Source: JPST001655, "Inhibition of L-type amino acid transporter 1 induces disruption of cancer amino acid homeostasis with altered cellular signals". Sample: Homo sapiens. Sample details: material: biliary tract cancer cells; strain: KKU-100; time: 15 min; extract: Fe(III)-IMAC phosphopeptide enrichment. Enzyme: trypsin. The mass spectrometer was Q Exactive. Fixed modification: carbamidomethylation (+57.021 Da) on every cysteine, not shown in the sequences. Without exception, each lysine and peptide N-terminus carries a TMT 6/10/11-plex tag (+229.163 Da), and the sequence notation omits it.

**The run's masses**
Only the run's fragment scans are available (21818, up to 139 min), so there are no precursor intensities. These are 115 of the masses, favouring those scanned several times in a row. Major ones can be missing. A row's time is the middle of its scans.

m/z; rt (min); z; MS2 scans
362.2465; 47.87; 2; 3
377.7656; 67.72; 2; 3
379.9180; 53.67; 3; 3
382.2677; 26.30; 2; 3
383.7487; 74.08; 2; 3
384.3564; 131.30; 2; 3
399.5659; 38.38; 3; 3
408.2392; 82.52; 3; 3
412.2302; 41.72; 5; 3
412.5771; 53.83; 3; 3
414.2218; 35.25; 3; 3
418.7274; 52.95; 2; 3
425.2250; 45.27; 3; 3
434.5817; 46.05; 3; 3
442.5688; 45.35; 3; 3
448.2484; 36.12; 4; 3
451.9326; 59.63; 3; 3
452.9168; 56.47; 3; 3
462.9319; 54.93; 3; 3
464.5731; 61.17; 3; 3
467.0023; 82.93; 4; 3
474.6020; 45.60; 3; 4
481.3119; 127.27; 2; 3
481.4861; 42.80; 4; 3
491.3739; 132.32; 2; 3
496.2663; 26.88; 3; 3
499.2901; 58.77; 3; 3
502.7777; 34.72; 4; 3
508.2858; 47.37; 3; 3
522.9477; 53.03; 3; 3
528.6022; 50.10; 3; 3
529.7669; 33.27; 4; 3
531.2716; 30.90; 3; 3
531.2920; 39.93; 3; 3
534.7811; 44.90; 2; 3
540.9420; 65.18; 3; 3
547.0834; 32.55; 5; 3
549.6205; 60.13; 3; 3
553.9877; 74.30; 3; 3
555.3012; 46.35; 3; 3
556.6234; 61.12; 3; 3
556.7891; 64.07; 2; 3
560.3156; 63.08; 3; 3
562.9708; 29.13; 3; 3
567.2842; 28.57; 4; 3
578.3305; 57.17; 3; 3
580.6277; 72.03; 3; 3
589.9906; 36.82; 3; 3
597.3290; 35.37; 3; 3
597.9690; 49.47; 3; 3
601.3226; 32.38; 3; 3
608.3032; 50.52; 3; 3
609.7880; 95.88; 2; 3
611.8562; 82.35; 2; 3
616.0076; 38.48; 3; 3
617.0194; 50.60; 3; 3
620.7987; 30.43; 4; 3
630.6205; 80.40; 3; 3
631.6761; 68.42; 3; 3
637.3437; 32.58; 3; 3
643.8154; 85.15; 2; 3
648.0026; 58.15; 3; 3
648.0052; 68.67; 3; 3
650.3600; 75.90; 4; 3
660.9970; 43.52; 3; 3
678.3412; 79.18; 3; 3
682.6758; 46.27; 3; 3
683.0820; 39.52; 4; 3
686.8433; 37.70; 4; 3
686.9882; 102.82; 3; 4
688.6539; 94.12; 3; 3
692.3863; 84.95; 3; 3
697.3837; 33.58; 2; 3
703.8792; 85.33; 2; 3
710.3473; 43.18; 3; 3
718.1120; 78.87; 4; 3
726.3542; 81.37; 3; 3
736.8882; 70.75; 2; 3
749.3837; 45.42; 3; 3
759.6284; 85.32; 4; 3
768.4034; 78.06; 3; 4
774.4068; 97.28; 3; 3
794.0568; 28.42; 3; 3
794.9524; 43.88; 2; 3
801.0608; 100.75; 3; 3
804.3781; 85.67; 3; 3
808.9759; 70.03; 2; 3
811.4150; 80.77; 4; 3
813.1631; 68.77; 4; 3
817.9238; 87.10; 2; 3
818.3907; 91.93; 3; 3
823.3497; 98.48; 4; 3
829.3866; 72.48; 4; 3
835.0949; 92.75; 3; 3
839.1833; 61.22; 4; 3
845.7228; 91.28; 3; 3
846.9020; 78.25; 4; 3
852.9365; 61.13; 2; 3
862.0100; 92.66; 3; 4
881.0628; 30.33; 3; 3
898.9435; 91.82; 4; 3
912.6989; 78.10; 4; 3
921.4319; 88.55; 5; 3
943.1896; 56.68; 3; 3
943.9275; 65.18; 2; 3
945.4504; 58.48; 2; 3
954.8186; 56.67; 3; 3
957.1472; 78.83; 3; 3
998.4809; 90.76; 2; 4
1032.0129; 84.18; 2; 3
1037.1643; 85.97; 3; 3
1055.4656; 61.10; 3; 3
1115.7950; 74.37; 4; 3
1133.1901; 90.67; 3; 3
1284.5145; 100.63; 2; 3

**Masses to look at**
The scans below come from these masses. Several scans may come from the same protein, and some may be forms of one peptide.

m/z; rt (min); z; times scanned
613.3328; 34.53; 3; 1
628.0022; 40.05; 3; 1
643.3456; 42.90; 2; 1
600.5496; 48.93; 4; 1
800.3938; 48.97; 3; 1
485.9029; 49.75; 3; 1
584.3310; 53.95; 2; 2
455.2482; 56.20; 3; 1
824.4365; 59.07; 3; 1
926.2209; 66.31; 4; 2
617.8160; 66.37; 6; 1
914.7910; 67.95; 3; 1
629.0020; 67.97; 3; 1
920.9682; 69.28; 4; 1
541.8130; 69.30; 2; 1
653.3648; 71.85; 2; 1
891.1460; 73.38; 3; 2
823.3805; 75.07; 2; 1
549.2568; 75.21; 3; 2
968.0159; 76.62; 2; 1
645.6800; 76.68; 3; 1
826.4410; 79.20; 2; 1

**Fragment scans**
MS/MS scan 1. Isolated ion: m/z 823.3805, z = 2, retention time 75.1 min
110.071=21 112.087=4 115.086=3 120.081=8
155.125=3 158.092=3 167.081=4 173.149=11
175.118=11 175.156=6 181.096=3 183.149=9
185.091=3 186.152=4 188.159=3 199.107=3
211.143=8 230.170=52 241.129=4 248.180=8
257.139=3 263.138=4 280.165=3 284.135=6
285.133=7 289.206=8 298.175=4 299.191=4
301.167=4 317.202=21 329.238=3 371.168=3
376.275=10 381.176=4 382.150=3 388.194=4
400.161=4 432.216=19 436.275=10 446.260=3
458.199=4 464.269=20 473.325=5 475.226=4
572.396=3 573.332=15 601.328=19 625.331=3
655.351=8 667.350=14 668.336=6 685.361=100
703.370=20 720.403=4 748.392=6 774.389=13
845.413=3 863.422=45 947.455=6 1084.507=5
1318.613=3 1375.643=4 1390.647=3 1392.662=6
Fragment matches: 110.071 [immonium H], 112.087 [immonium R-NH3], 120.081 [immonium F], 158.092 [y1-NH3], 175.118 [y1], 183.149 [internal PL-CO], 211.143 [internal PL], 230.170 [intact tag], 257.139 [internal FH-CO], 280.165 [internal PLS-H2O], 285.133 [internal FH], 289.206 [a1], 298.175 [internal PLS], 317.202 [b1], 388.194 [y4-H3PO4], 400.161 [internal HFD], 436.275 [a2], 446.260 [b2-H2O], 464.269 [b2], 475.226 [y5-H3PO4], 573.332 [a3], 601.328 [b3], 685.361 [y7-H3PO4], 720.403 [a4], 748.392 [b4], 774.389 [precursor-H3PO4²⁺], 845.413 [b5-H2O], 863.422 [b5], 947.455 [y9-H3PO4], 1084.507 [y10-H3PO4]
Assignment: SFHFDPLSS[Phospho]GSR
Reliability: weak, 45%
Competing matches: SFHFDPLSSGS[Phospho]R [weak, 40%]; SFHFDPLS[Phospho]SGSR [very weak, 10%]
The peaks do not settle the modification site.
Source protein: Palmitoyltransferase ZDHHC5 (ZDHHC5, Q9C0B5)

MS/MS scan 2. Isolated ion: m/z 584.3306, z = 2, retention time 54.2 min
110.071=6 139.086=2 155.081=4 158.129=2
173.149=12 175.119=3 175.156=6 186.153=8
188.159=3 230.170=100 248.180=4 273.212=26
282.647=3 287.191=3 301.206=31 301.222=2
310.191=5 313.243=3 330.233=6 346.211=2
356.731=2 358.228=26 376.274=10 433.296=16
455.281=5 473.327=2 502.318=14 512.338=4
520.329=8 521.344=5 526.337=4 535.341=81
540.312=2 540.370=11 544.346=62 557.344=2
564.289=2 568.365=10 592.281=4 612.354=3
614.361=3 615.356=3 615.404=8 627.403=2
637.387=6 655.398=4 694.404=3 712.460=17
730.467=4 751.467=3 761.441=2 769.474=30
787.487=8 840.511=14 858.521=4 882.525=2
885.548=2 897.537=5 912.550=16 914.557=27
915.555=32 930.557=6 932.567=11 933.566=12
Fragment matches: 155.081 [internal GP], 230.170 [intact tag], 273.212 [a1], 301.206 [b1], 330.233 [a2], 356.731 [y5-H3PO4²⁺], 358.228 [b2], 376.274 [y1], 433.296 [y2], 455.281 [b3], 502.318 [y3-H3PO4], 535.341 [precursor-H3PO4²⁺], 540.370 [a4], 568.365 [b4], 615.404 [y4-H3PO4], 637.387 [b5-H3PO4], 694.404 [b6-H3PO4], 712.460 [y5-H3PO4], 769.474 [y6-H3PO4]
Assignment: AGPLS[Phospho]GK
Reliability: very strong, 99%
Source protein: Probable ATP-dependent RNA helicase DDX5 (DDX5, P17844)

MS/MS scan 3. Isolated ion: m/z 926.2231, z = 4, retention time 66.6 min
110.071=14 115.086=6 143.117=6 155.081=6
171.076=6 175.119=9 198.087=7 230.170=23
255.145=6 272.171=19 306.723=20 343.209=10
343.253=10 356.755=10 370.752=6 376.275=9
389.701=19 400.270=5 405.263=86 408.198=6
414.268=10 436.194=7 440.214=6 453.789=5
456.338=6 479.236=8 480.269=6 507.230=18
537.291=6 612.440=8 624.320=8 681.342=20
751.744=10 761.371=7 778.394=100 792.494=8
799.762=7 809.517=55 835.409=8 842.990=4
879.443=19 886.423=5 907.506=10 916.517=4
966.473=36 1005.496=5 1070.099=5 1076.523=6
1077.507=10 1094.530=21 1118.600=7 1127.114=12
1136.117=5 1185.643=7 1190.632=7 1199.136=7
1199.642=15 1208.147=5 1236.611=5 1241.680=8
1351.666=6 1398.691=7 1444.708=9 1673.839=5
Fragment matches: 110.071 [immonium H], 155.081 [internal PG], 175.119 [y1], 230.170 [intact tag], 255.145 [y2-NH3], 272.171 [y2], 306.723 [b3²⁺], 343.209 [y3], 343.253 [b1], 370.752 [b4²⁺], 389.701 [y8²⁺], 405.263 [b5-H3PO4²⁺], 436.194 [internal PGSGH], 440.214 [internal PGLGD], 453.789 [b6-H3PO4²⁺], 456.338 [b2], 480.269 [y4], 507.230 [internal PGSGHA], 537.291 [y5], 612.440 [b3], 624.320 [y6], 681.342 [y7], 761.371 [y8-NH3], 778.394 [y8], 809.517 [b5-H3PO4], 842.990 [b13-H3PO4²⁺], 879.443 [y9], 966.473 [y10], 1076.523 [y11-H2O], 1077.507 [y11-NH3], 1094.530 [y11], 1127.114 [b19-H3PO4²⁺], 1199.136 [b21-H3PO4²⁺], 1199.642 [b21-H3PO4²⁺ isotope], 1351.666 [y14]
Assignment: LLRQS[Phospho]PPLPGREEEPGLGDSGIQSTPGSGHAPR
Reliability: very strong, 99%
Source protein: Palmitoyltransferase ZDHHC5 (ZDHHC5, Q9C0B5)

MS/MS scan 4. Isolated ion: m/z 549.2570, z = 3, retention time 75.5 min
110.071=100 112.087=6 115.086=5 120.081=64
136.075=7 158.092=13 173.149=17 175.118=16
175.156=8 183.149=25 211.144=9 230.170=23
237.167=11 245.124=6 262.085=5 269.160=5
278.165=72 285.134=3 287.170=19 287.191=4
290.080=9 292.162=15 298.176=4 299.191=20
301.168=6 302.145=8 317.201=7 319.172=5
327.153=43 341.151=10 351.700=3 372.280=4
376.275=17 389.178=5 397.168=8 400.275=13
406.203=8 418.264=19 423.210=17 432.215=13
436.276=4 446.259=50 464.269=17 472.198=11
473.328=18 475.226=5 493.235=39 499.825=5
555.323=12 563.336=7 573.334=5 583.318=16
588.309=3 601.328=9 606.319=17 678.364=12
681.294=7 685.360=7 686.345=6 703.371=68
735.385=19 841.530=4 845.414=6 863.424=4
Fragment matches: 110.071 [immonium H], 112.087 [immonium R-NH3], 120.081 [immonium F], 158.092 [y1-NH3], 175.118 [y1], 183.149 [internal PL-CO], 211.144 [internal PL], 230.170 [intact tag], 245.124 [y2-NH3], 285.134 [internal FH], 292.162 [b3-H3PO4²⁺], 298.176 [internal PLS], 302.145 [y3-NH3], 319.172 [y3], 341.151 [b3²⁺], 389.178 [y4-NH3], 397.168 [b1], 406.203 [y4], 423.210 [b5-H3PO4²⁺], 446.259 [b2-H3PO4], 472.198 [b5²⁺], 475.226 [y5-H2O], 493.235 [y5], 583.318 [b3-H3PO4], 588.309 [y6-H2O], 606.319 [y6], 681.294 [b3], 685.360 [y7-H2O], 686.345 [y7-NH3], 703.371 [y7], 845.414 [b5-H3PO4]
Assignment: S[Phospho]FHFDPLSSGSR
Reliability: very strong, 99%
Source protein: Palmitoyltransferase ZDHHC5 (ZDHHC5, Q9C0B5)

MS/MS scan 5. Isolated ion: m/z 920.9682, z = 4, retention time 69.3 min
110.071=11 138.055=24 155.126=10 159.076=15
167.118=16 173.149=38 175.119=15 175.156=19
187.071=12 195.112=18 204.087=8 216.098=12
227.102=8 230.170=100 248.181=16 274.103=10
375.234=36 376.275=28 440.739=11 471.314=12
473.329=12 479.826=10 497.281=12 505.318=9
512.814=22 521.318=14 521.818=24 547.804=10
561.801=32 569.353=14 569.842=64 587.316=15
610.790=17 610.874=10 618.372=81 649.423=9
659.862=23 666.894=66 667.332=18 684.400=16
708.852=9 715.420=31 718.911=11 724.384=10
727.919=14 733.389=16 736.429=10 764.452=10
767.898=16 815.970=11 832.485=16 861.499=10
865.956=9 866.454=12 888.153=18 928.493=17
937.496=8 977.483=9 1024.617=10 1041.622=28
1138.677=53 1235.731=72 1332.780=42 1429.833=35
Fragment matches: 159.076 [internal SA], 167.118 [internal PP-CO], 175.119 [y1], 187.071 [internal AD], 195.112 [internal PP], 216.098 [internal SQ], 227.102 [internal EP], 230.170 [intact tag], 274.103 [internal SAD], 375.234 [y3], 440.739 [b4-H3PO4²⁺], 497.281 [b5-H3PO4²⁺], 521.318 [y7²⁺], 561.801 [b6-H3PO4²⁺], 569.842 [y8²⁺], 587.316 [y5], 610.790 [b6²⁺], 618.372 [y9²⁺], 649.423 [internal PPPK], 666.894 [y10²⁺], 667.332 [b7²⁺], 708.852 [b8-H2O²⁺], 715.420 [y11²⁺], 733.389 [b9-H3PO4²⁺], 764.452 [internal PPKPD], 861.499 [internal PPPKPD], 977.483 [b14-H3PO4²⁺], 1041.622 [y7], 1138.677 [y8], 1235.731 [y9], 1332.780 [y10], 1429.833 [y11]
Assignment: S[Phospho]KGS[Phospho]LEITESQSADAEPPPPPKPDLSR
Reliability: very strong, 99%
Source protein: Palmitoyltransferase ZDHHC5 (ZDHHC5, Q9C0B5)

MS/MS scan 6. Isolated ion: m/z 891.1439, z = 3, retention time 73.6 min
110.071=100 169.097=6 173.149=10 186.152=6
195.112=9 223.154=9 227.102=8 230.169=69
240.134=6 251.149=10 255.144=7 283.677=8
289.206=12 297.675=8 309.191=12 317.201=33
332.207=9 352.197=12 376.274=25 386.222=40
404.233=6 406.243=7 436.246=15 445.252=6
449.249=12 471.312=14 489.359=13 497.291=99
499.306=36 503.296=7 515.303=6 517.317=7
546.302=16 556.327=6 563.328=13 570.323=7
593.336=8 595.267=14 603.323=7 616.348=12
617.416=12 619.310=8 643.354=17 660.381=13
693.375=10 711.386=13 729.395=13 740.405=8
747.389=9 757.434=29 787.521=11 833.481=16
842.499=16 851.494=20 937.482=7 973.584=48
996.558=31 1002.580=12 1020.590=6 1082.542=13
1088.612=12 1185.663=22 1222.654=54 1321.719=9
Fragment matches: 110.071 [immonium H], 169.097 [internal PA], 195.112 [internal PP], 223.154 [internal LH-CO], 227.102 [internal PE], 230.169 [intact tag], 240.134 [internal PAA], 251.149 [internal LH], 255.144 [y2-NH3], 289.206 [a1], 317.201 [b1], 352.197 [y3-NH3], 449.249 [y4-NH3], 497.291 [b3-H3PO4], 546.302 [y5-NH3], 563.328 [y5], 570.323 [b9-H3PO4²⁺], 595.267 [b3], 603.323 [y12-NH3²⁺], 619.310 [b9²⁺], 643.354 [y6-NH3], 660.381 [y6], 740.405 [y7-NH3], 757.434 [y7], 996.558 [y10], 1002.580 [b8-H3PO4], 1082.542 [b8-H2O], 1222.654 [y12], 1321.719 [y13]
Assignment: SPT[Phospho]PPPTLHLVPEPAAPPPPPPR
Reliability: strong, 85%
Competing matches: something unlisted [very weak, 15%]
Source protein: BRD4-interacting chromatin-remodeling complex-associated protein (BICRA, Q9NZM4)

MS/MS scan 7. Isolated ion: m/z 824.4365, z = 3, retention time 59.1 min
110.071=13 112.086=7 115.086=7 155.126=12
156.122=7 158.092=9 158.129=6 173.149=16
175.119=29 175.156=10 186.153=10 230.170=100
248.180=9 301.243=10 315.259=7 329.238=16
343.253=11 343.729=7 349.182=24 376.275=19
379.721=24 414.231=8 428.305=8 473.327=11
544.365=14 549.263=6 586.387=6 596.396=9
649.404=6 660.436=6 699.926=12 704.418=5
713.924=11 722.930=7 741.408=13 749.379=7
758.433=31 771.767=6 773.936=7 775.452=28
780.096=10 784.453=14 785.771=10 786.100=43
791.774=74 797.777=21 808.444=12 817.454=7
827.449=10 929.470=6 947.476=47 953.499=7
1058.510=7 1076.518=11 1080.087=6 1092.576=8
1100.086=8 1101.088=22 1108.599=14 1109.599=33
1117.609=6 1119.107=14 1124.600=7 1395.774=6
Fragment matches: 112.086 [immonium R-NH3], 158.092 [y1-NH3], 175.119 [y1], 230.170 [intact tag], 315.259 [a1], 343.253 [b1], 349.182 [y3], 379.721 [b5²⁺], 414.231 [b6-H3PO4²⁺], 549.263 [y5], 586.387 [b3], 649.404 [b8-H3PO4²⁺], 713.924 [b9-H3PO4²⁺], 741.408 [b5-NH3], 749.379 [y7], 758.433 [b5], 773.936 [y12²⁺], 791.774 [precursor-H3PO4³⁺], 808.444 [y13-H3PO4²⁺], 827.449 [b6-H3PO4], 929.470 [y9-H2O], 947.476 [y9], 953.499 [b13-NH3²⁺], 1058.510 [y10-H2O], 1076.518 [y10], 1395.774 [b8]
Assignment: LSRGDS[Phospho]LKEPTSIAESSR
Reliability: very strong, 99%
Source protein: Palmitoyltransferase ZDHHC5 (ZDHHC5, Q9C0B5)

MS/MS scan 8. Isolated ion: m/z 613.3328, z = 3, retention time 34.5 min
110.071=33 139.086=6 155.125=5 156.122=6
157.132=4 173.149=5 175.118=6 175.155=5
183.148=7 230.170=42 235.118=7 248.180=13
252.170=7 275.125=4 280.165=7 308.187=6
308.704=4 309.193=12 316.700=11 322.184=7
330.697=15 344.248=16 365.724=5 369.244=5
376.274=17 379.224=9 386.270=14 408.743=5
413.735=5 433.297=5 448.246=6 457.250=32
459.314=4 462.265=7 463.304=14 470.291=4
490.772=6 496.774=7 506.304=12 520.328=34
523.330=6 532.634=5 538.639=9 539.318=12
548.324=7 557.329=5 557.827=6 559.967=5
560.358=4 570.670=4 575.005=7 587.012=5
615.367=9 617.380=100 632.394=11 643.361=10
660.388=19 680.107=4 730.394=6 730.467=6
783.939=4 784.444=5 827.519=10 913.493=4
Fragment matches: 110.071 [immonium H], 230.170 [intact tag], 235.118 [internal HP], 275.125 [internal HH], 309.193 [y4²⁺], 322.184 [b3-NH3²⁺], 330.697 [b3²⁺], 376.274 [y1], 379.224 [b4²⁺], 386.270 [b1], 413.735 [b5-H3PO4²⁺], 457.250 [b6-H3PO4²⁺], 463.304 [y2], 506.304 [b2-NH3], 520.328 [y3], 523.330 [b2], 617.380 [y4], 632.394 [a3], 643.361 [b3-NH3], 660.388 [b3], 730.467 [y5], 827.519 [y6], 913.493 [b6-H3PO4]
Assignment: RHHPS[Phospho]SPLPGSK
Reliability: weak, 60%
Competing matches: RHHPSS[Phospho]PLPGSK [very weak, 35%]
The peaks do not settle the modification site.
Source protein: KAT8 regulatory NSL complex subunit 3 (KANSL3, Q9P2N6)

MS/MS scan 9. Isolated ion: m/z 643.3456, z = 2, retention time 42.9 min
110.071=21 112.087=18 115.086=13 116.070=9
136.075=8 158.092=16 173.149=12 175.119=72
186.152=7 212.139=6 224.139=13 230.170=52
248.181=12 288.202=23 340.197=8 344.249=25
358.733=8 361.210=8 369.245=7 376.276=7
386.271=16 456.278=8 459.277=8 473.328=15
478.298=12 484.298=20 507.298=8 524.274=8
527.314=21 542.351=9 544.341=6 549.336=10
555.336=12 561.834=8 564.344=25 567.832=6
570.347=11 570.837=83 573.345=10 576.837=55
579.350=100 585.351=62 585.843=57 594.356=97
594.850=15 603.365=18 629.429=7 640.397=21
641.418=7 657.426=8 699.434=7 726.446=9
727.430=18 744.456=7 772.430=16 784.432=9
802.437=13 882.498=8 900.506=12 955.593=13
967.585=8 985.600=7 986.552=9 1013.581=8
Fragment matches: 112.087 [immonium R-NH3], 158.092 [y1-NH3], 175.119 [y1], 230.170 [intact tag], 288.202 [y2], 386.271 [b1], 456.278 [b2-NH3], 507.298 [b8-H3PO4²⁺], 527.314 [b3-NH3], 544.341 [b3], 594.356 [precursor-H3PO4²⁺], 629.429 [a4], 640.397 [b4-NH3], 657.426 [b4], 726.446 [b5-H2O], 727.430 [b5-NH3], 744.456 [b5], 802.437 [y8-H3PO4], 900.506 [b7-H3PO4]
Assignment: RSALSSS[Phospho]LR
Reliability: moderate, 70%
Competing matches: RSALSS[Phospho]SLR [very weak, 25%]
The peaks do not settle the modification site.
Source protein: IQ motif and SEC7 domain-containing protein 1 (IQSEC1, Q6DN90)

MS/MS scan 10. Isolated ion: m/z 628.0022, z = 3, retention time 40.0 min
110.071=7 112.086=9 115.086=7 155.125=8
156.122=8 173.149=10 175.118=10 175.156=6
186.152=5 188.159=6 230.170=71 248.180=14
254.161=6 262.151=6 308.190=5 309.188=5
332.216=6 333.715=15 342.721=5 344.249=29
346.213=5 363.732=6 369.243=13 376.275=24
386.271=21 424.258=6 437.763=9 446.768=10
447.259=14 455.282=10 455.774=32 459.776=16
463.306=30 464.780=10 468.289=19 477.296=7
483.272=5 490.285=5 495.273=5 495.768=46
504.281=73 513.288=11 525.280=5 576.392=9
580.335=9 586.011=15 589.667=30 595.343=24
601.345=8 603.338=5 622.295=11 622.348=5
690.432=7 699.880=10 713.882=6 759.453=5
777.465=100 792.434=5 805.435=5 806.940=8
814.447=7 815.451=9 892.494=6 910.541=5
Fragment matches: 112.086 [immonium R-NH3], 230.170 [intact tag], 363.732 [b4²⁺], 376.275 [y1], 386.271 [b1], 446.768 [b6-H2O²⁺], 447.259 [b6-NH3²⁺], 455.774 [b6²⁺], 463.306 [y2], 504.281 [b7-H2O²⁺], 513.288 [b7²⁺], 525.280 [internal PSRPS], 576.392 [y3], 595.343 [precursor-H3PO4³⁺], 690.432 [y4], 699.880 [y11-H3PO4²⁺], 759.453 [y5-H3PO4], 910.541 [b6]
Assignment: RPSRPSN[Deamidated]S[Phospho]NISK
Reliability: strong, 90%
Source protein: Putative ATP-dependent RNA helicase DHX57 (DHX57, Q6P158)

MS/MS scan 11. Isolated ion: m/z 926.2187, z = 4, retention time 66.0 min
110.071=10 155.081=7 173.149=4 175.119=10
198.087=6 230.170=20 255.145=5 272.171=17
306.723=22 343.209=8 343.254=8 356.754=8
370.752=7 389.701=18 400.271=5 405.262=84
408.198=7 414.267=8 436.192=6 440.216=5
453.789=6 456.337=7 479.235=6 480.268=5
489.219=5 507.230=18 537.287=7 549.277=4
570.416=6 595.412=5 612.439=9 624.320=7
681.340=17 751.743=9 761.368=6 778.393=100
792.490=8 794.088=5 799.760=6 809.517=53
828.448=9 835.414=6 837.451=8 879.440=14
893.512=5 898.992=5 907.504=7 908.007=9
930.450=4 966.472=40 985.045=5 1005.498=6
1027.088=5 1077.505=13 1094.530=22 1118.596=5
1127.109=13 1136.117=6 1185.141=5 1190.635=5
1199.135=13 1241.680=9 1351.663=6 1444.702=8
The same precursor as scan 3. Shared peaks include that scan's y6, y7, y8, y8²⁺, y9, y10, y11 and y14.
Fragment matches: 110.071 [immonium H], 155.081 [internal PG], 175.119 [y1], 230.170 [intact tag], 255.145 [y2-NH3], 272.171 [y2], 306.723 [b3²⁺], 343.209 [y3], 343.254 [b1], 370.752 [b4²⁺], 389.701 [y8²⁺], 405.262 [b5-H3PO4²⁺], 436.192 [internal PGSGH], 440.216 [internal PGLGD], 453.789 [b6-H3PO4²⁺], 456.337 [b2], 480.268 [y4], 507.230 [internal PGSGHA], 537.287 [y5], 595.412 [b3-NH3], 612.439 [b3], 624.320 [y6], 681.340 [y7], 761.368 [y8-NH3], 778.393 [y8], 809.517 [b5-H3PO4], 879.440 [y9], 966.472 [y10], 1077.505 [y11-NH3], 1094.530 [y11], 1127.109 [b19-H3PO4²⁺], 1199.135 [b21-H3PO4²⁺], 1351.663 [y14]
Assignment: LLRQS[Phospho]PPLPGREEEPGLGDSGIQSTPGSGHAPR
Reliability: very strong, 99%
Source protein: Palmitoyltransferase ZDHHC5 (ZDHHC5, Q9C0B5)

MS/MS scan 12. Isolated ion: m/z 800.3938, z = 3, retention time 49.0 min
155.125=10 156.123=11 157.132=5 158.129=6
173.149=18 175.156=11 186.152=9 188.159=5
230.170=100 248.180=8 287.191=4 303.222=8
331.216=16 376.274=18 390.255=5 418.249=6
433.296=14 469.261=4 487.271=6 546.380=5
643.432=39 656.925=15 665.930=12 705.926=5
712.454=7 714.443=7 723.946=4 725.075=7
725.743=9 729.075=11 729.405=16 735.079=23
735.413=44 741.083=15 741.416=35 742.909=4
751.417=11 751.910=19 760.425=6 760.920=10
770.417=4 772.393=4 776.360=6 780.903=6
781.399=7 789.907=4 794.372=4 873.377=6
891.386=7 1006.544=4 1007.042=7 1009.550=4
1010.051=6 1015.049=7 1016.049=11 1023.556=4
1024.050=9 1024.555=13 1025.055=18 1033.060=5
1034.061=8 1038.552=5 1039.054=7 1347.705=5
Fragment matches: 230.170 [intact tag], 303.222 [a1], 331.216 [b1], 376.274 [y1], 390.255 [a2], 418.249 [b2], 433.296 [y2], 487.271 [b3-H3PO4], 546.380 [y3], 643.432 [y4], 656.925 [y8-H3PO4²⁺], 712.454 [y5-H3PO4], 714.443 [y9-H3PO4²⁺], 776.360 [b6-H3PO4], 891.386 [b7-H3PO4]
Assignment: TSS[Phospho]SSDDSKRS[Phospho]PLGK
Reliability: weak, 40%
Competing matches: TSSSS[Phospho]DDSKRS[Phospho]PLGK [very weak, 20%]; TSSS[Phospho]SDDSKRS[Phospho]PLGK [very weak, 15%]; TSS[Phospho]SSDDS[Phospho]KRSPLGK [very weak, 5%]; something unlisted [very weak, 20%]
The peaks do not settle the modification site.
Source protein: Palmitoyltransferase ZDHHC5 (ZDHHC5, Q9C0B5)

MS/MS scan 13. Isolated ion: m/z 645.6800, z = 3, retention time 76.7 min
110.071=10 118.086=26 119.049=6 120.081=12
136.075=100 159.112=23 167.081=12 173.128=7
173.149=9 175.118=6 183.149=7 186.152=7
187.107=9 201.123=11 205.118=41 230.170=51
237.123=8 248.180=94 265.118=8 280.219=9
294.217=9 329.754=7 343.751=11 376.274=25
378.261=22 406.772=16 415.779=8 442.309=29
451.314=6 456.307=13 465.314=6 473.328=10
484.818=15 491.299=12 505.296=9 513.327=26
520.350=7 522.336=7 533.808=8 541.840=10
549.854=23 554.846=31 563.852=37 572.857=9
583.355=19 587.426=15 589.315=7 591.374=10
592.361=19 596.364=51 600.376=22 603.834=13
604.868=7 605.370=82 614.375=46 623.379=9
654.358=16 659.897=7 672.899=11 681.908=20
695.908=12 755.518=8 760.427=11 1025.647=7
Fragment matches: 118.086 [y1], 136.075 [immonium Y], 187.107 [y2-H2O], 205.118 [y2], 230.170 [intact tag], 294.217 [b1²⁺], 343.751 [b2²⁺], 378.261 [b3-H3PO4²⁺], 406.772 [b4-H3PO4²⁺], 456.307 [b5-H3PO4²⁺], 484.818 [b6-H3PO4²⁺], 505.296 [b5²⁺], 513.327 [b7-H3PO4²⁺], 533.808 [b6²⁺], 563.852 [b8-H3PO4²⁺], 587.426 [b1], 603.834 [b8-H2O²⁺], 614.375 [b9-H3PO4²⁺], 654.358 [b9-H2O²⁺], 695.908 [b10-H3PO4²⁺], 755.518 [b3-H3PO4], 760.427 [b11-H3PO4²⁺], 1025.647 [b7-H3PO4]
Assignment: KVS[Phospho]GVGGTTYEISV
Reliability: very strong, 99%
Source protein: Palmitoyltransferase ZDHHC5 (ZDHHC5, Q9C0B5) (or a close relative)

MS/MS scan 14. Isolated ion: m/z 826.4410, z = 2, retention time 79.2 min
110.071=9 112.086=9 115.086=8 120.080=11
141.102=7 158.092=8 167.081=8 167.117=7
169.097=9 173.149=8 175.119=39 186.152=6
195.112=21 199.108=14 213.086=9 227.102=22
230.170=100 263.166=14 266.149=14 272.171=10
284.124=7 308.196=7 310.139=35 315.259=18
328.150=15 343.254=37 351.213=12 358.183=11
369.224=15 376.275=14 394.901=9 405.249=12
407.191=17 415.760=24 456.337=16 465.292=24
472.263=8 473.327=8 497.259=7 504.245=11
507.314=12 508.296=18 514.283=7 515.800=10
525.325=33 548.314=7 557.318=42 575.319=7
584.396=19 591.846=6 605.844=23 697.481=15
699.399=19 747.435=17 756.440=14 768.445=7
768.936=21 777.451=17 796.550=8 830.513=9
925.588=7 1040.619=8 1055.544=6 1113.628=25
Fragment matches: 112.086 [immonium R-NH3], 158.092 [y1-NH3], 175.119 [y1], 230.170 [intact tag], 315.259 [a1], 343.254 [b1], 358.183 [y4-H3PO4], 456.337 [b2], 514.283 [y5-H3PO4], 584.396 [b3], 697.481 [b4], 777.451 [precursor-H3PO4²⁺], 796.550 [b5], 925.588 [b6], 1040.619 [b7]
Assignment: LLQLVEDRGS[Phospho]GR
Reliability: very strong, 99%
Source protein: Probable ATP-dependent RNA helicase DDX5 (DDX5, P17844)

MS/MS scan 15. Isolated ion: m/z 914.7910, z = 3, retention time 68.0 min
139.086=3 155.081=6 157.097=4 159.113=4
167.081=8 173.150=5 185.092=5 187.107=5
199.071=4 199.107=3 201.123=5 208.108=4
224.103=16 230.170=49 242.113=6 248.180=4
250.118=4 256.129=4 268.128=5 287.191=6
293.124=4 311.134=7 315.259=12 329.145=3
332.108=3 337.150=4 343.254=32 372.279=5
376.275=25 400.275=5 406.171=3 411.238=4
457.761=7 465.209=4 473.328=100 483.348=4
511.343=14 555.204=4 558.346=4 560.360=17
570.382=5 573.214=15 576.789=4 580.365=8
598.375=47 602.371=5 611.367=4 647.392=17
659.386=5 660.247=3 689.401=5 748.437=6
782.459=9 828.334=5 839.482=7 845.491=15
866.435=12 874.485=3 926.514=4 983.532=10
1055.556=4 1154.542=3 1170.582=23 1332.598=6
Fragment matches: 157.097 [internal SP-CO], 159.113 [internal SV-CO], 167.081 [internal SP-H2O], 185.092 [internal SP], 187.107 [internal SV], 199.107 [internal PT], 201.123 [internal LS], 224.103 [internal PSG-H2O], 230.170 [intact tag], 242.113 [internal PSG], 256.129 [internal PAS], 315.259 [a1], 329.145 [internal SPSG], 332.108 [internal SED], 343.254 [b1], 376.275 [y1], 457.761 [y7-H3PO4²⁺], 473.328 [y2], 483.348 [a3], 511.343 [b3], 560.360 [y3], 570.382 [a4], 573.214 [internal PSGSED], 580.365 [b4-H2O], 598.375 [b4], 647.392 [y4], 748.437 [y5], 782.459 [b6], 839.482 [b7], 845.491 [y6], 926.514 [b8], 1055.556 [b9], 1170.582 [b10]
Assignment: LPASPSGSEDLSSVSSS[Phospho]PTSSPK
Reliability: moderate, 75%
Competing matches: LPASPSGSEDLSSVS[Phospho]SSPTSSPK [very weak, 10%]; LPASPSGSEDLSSVSS[Phospho]SPTSSPK [very weak, 5%]
The peaks do not settle the modification site.
Source protein: KAT8 regulatory NSL complex subunit 3 (KANSL3, Q9P2N6)

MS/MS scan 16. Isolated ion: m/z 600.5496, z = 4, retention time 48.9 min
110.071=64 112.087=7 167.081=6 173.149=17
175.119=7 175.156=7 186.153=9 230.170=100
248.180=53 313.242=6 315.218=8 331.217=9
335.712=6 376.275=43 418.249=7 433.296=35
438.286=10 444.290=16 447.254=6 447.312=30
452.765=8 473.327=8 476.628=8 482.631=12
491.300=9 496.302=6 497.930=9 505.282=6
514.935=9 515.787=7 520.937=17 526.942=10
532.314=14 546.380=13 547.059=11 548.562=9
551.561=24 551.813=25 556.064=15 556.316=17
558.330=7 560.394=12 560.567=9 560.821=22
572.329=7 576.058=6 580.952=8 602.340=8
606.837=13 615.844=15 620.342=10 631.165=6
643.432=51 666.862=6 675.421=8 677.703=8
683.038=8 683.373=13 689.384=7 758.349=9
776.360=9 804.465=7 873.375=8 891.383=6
Fragment matches: 112.087 [immonium R-NH3], 230.170 [intact tag], 331.217 [b1], 376.275 [y1], 418.249 [b2], 433.296 [y2], 505.282 [b3], 546.380 [y3], 576.058 [precursor-H3PO4⁴⁺], 643.432 [y4], 776.360 [b6-H3PO4], 891.383 [b7-H3PO4]
Assignment: TSSS[Phospho]SDDSKRS[Phospho]PLGK
Reliability: weak, 40%
Competing matches: TSSSS[Phospho]DDSKRS[Phospho]PLGK [very weak, 35%]; TSSSSDDS[Phospho]KRS[Phospho]PLGK [very weak, 10%]; TSSS[Phospho]SDDS[Phospho]KRSPLGK [very weak, 5%]
The peaks do not settle the modification site.
Source protein: Palmitoyltransferase ZDHHC5 (ZDHHC5, Q9C0B5)

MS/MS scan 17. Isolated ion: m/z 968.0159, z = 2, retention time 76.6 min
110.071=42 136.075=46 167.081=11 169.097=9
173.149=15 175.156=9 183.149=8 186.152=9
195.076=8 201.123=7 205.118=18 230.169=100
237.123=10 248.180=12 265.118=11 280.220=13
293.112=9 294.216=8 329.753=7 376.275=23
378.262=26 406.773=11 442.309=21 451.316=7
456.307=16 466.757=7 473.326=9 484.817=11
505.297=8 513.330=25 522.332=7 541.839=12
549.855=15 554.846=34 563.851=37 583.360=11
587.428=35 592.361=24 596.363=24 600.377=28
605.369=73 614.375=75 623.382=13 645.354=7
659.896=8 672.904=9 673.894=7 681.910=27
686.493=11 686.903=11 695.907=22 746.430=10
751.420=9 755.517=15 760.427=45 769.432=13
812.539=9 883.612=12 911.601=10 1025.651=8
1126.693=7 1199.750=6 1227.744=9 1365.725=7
Fragment matches: 136.075 [immonium Y], 205.118 [y2], 230.169 [intact tag], 513.330 [b7-H3PO4²⁺], 563.851 [b8-H3PO4²⁺], 587.428 [b1], 614.375 [b9-H3PO4²⁺], 686.493 [b2], 695.907 [b10-H3PO4²⁺], 755.517 [b3-H3PO4], 760.427 [b11-H3PO4²⁺], 812.539 [b4-H3PO4], 911.601 [b5-H3PO4], 1025.651 [b7-H3PO4], 1126.693 [b8-H3PO4], 1227.744 [b9-H3PO4]
Assignment: KVS[Phospho]GVGGTTYEISV
Reliability: very strong, 99%
Source protein: Palmitoyltransferase ZDHHC5 (ZDHHC5, Q9C0B5) (or a close relative)

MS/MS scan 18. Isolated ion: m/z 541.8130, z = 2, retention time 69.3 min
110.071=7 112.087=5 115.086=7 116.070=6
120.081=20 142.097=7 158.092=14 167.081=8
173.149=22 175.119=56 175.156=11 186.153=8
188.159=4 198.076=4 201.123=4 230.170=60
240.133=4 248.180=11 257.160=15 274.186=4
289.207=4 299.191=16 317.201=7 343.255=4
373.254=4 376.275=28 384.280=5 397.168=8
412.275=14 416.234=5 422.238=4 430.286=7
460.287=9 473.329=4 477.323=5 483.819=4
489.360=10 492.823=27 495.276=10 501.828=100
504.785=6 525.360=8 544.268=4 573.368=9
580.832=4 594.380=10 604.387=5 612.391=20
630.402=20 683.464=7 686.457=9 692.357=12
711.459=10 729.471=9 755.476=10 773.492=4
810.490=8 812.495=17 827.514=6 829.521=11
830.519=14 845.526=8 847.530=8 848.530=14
Fragment matches: 112.087 [immonium R-NH3], 158.092 [y1-NH3], 175.119 [y1], 230.170 [intact tag], 257.160 [y2-NH3], 274.186 [y2], 373.254 [y3], 397.168 [b1], 412.275 [b2-H3PO4], 460.287 [y4], 492.823 [precursor-H3PO4²⁺], 525.360 [b3-H3PO4], 573.368 [y5], 612.391 [b4-H3PO4], 686.457 [y6], 692.357 [b4-H2O], 711.459 [b5-H3PO4]
Assignment: S[Phospho]LISVVR
Reliability: very strong, 99%
Source protein: Interferon gamma receptor 1 (IFNGR1, P15260)

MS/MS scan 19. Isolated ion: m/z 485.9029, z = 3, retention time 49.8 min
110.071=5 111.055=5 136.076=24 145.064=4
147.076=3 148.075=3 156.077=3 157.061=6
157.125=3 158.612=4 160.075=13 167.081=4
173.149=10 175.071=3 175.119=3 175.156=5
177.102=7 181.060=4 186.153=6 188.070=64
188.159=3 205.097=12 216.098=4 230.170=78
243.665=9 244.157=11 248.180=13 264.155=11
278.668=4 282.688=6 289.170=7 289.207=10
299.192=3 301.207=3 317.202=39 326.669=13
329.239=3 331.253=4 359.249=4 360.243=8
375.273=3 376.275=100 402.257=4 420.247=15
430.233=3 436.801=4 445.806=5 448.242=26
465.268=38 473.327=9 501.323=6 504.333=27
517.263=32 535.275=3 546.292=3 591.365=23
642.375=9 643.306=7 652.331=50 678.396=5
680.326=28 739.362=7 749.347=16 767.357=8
Fragment matches: 136.076 [immonium Y], 147.076 [internal SS-CO], 157.061 [internal SS-H2O], 175.071 [internal SS], 216.098 [internal SQ], 230.170 [intact tag], 244.157 [y2-NH3²⁺], 289.207 [a1], 317.202 [b1], 359.249 [y1-NH3], 376.275 [y1], 420.247 [a2], 430.233 [b2-H2O], 448.242 [b2], 504.333 [y2], 517.263 [b3-H3PO4], 591.365 [y3], 678.396 [y4], 680.326 [b4-H3PO4], 767.357 [b5-H3PO4]
Assignment: SMS[Phospho]YSSQK
Reliability: moderate, 80%
Competing matches: SMSYS[Phospho]SQK [very weak, 20%]
The peaks do not settle the modification site.
Source protein: Palmitoyltransferase ZDHHC5 (ZDHHC5, Q9C0B5)

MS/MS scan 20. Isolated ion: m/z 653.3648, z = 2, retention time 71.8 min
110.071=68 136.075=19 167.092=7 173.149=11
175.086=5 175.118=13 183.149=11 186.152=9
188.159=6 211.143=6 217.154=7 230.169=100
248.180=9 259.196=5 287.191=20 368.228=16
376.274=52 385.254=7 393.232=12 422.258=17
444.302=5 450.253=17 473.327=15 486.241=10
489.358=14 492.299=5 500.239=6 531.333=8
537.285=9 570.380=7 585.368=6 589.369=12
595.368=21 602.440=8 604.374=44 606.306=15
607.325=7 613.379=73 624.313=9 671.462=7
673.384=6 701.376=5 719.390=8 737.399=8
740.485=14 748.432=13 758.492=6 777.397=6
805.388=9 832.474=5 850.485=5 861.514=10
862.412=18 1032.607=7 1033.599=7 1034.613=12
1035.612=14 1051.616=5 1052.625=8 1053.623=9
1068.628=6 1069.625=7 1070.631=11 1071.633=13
Fragment matches: 136.075 [immonium Y], 230.169 [intact tag], 259.196 [a1], 287.191 [b1], 376.274 [y1], 422.258 [a2], 450.253 [b2], 489.358 [y2], 537.285 [b3], 602.440 [y3], 604.374 [precursor-H3PO4²⁺], 606.306 [b4-H3PO4], 671.462 [y4-H3PO4], 719.390 [b5-H3PO4], 758.492 [y5-H3PO4], 832.474 [b6-H3PO4]
Assignment: GYSS[Phospho]LLK
Reliability: very strong, 98%
Source protein: Probable ATP-dependent RNA helicase DDX5 (DDX5, P17844)

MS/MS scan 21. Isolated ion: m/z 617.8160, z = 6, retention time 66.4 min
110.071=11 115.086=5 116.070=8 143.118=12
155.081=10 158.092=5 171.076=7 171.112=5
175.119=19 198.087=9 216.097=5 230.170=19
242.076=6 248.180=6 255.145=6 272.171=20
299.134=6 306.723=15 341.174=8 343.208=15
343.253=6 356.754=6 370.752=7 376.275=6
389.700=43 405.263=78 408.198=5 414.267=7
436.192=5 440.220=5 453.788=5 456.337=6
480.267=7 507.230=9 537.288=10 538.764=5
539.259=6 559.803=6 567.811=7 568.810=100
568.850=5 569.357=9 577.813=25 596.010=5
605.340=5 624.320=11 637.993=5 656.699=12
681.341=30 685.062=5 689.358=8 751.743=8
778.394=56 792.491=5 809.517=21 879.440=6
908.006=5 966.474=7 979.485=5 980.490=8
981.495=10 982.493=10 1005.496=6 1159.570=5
The same neutral mass as scan 11, at another charge and at about the same time. Recurring here: scan 11's y4, y5, y6, y7, y8, y8²⁺, y9 and y10.
Fragment matches: 110.071 [immonium H], 143.118 [internal GL-CO], 155.081 [internal PG], 158.092 [y1-NH3], 171.112 [internal GL], 175.119 [y1], 198.087 [internal QS-H2O], 216.097 [internal QS], 230.170 [intact tag], 255.145 [y2-NH3], 272.171 [y2], 299.134 [internal PGSG], 306.723 [b3²⁺], 341.174 [y7²⁺], 343.208 [y3], 343.253 [b1], 370.752 [b4²⁺], 389.700 [y8²⁺], 405.263 [b5-H3PO4²⁺], 436.192 [internal PGSGH], 440.220 [y9²⁺], 453.788 [b6-H3PO4²⁺], 456.337 [b2], 480.267 [y4], 507.230 [internal PGSGHA], 537.288 [y5], 538.764 [y11-H2O²⁺], 539.259 [y11-NH3²⁺], 624.320 [y6], 681.341 [y7], 689.358 [b16³⁺], 778.394 [y8], 809.517 [b5-H3PO4], 879.440 [y9], 966.474 [y10]
Assignment: LLRQS[Phospho]PPLPGREEEPGLGDSGIQSTPGSGHAPR
Reliability: very strong, 98%
Source protein: Palmitoyltransferase ZDHHC5 (ZDHHC5, Q9C0B5)

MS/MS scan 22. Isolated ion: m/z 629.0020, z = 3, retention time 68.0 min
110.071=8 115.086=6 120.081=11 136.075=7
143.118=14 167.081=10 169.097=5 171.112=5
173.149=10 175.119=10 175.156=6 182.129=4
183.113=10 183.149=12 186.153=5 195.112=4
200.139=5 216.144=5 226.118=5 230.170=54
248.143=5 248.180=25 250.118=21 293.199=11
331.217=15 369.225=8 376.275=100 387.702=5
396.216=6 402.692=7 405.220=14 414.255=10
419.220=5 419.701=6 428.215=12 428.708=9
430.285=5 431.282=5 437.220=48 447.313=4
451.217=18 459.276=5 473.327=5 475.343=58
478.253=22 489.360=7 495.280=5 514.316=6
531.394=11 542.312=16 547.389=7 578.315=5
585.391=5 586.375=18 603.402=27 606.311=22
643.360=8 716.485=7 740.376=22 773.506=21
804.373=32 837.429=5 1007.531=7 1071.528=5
Fragment matches: 230.170 [intact tag], 331.217 [b1], 376.275 [y1], 414.255 [b2-CH4SO], 475.343 [y2], 478.253 [b2], 542.312 [b3-CH4SO], 578.315 [a3], 585.391 [y3-H2O], 586.375 [y3-NH3], 603.402 [y3], 606.311 [b3], 716.485 [y4], 773.506 [y5], 804.373 [b5-H3PO4], 1071.528 [b8-H3PO4]
Assignment: TM[Oxidation]QES[Phospho]PLGLQVK
Reliability: very strong, 99%
Source protein: Myeloid zinc finger 1 (MZF1, P28698)

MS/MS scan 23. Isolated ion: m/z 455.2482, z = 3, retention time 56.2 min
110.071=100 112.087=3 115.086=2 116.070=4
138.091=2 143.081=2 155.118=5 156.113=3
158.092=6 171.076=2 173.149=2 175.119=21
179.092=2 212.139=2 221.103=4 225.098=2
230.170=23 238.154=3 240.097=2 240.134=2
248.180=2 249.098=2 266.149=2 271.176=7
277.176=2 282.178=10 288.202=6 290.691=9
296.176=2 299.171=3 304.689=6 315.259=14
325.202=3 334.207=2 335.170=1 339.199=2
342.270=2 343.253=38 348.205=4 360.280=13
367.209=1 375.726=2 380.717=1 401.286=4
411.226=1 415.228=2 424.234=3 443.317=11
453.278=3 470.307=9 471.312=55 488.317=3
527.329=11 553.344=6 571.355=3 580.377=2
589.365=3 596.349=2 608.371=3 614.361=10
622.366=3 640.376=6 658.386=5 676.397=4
Fragment matches: 110.071 [immonium H], 112.087 [immonium R-NH3], 158.092 [y1-NH3], 175.119 [y1], 230.170 [intact tag], 271.176 [y2-NH3], 288.202 [y2], 296.176 [b3-NH3²⁺], 304.689 [b3²⁺], 315.259 [a1], 339.199 [b4-H3PO4²⁺], 343.253 [b1], 401.286 [y3], 443.317 [a2], 470.307 [y4-H2O], 471.312 [b2], 488.317 [y4], 571.355 [y5-H2O], 580.377 [a3], 589.365 [y5], 608.371 [b3], 658.386 [y6-H3PO4]
Assignment: LQHS[Phospho]TSILR
Reliability: strong, 90%
Competing matches: LQHST[Phospho]SILR [very weak, 5%]
The peaks do not settle the modification site.
Source protein: IQ motif and SEC7 domain-containing protein 1 (IQSEC1, Q6DN90)

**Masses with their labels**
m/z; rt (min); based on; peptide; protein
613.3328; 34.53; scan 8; RHHPS[Phospho]SPLPGSK (site uncertain); KANSL3
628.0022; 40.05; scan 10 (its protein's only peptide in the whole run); RPSRPSN[Deamidated]S[Phospho]NISK; DHX57 (rests on one peptide)
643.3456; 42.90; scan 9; RSALSSS[Phospho]LR (site uncertain); IQSEC1
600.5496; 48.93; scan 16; TSSS[Phospho]SDDSKRS[Phospho]PLGK (site uncertain); ZDHHC5
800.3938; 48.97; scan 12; TSS[Phospho]SSDDSKRS[Phospho]PLGK (site uncertain); ZDHHC5
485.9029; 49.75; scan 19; SMS[Phospho]YSSQK (site uncertain); ZDHHC5
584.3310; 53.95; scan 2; AGPLS[Phospho]GK; DDX5
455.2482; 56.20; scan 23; LQHS[Phospho]TSILR (site uncertain); IQSEC1
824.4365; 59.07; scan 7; LSRGDS[Phospho]LKEPTSIAESSR; ZDHHC5
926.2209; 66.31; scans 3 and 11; LLRQS[Phospho]PPLPGREEEPGLGDSGIQSTPGSGHAPR; ZDHHC5
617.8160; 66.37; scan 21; LLRQS[Phospho]PPLPGREEEPGLGDSGIQSTPGSGHAPR; ZDHHC5
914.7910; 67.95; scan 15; LPASPSGSEDLSSVSSS[Phospho]PTSSPK (site uncertain); KANSL3
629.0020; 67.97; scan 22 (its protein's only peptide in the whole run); TM[Oxidation]QES[Phospho]PLGLQVK; MZF1 (rests on one peptide)
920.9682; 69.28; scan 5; S[Phospho]KGS[Phospho]LEITESQSADAEPPPPPKPDLSR; ZDHHC5
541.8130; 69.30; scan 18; S[Phospho]LISVVR; IFNGR1
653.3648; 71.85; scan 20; GYSS[Phospho]LLK; DDX5
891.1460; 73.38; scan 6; SPT[Phospho]PPPTLHLVPEPAAPPPPPPR; BICRA
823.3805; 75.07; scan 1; SFHFDPLSS[Phospho]GSR (site uncertain); ZDHHC5
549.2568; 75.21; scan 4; S[Phospho]FHFDPLSSGSR; ZDHHC5
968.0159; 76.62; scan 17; KVS[Phospho]GVGGTTYEISV; ZDHHC5 (or a close relative)
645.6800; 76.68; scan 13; KVS[Phospho]GVGGTTYEISV; ZDHHC5 (or a close relative)
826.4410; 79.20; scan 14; LLQLVEDRGS[Phospho]GR; DDX5

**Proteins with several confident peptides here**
- Scans 1, 3, 4, 5, 7, 11, 12, 13, 16, 17, 19 and 21: 7 peptides of Palmitoyltransferase ZDHHC5 (ZDHHC5, Q9C0B5). These scans cover residues 296-322, 375-392, 415-426, 550-597, 634-641 and 702-715 of its 715 residues. 1 of the peptides could also come from a close relative.
- Scans 2, 14 and 20: 3 peptides of Probable ATP-dependent RNA helicase DDX5 (DDX5, P17844). These scans cover residues 26-32, 471-482 and 517-523 of its 614 residues.
- Scans 8 and 15: 2 peptides of KAT8 regulatory NSL complex subunit 3 (KANSL3, Q9P2N6). These scans cover residues 520-542 and 628-639 of its 904 residues.
- Scans 9 and 23: 2 peptides of IQ motif and SEC7 domain-containing protein 1 (IQSEC1, Q6DN90). These scans cover residues 84-92 and 919-927 of its 963 residues.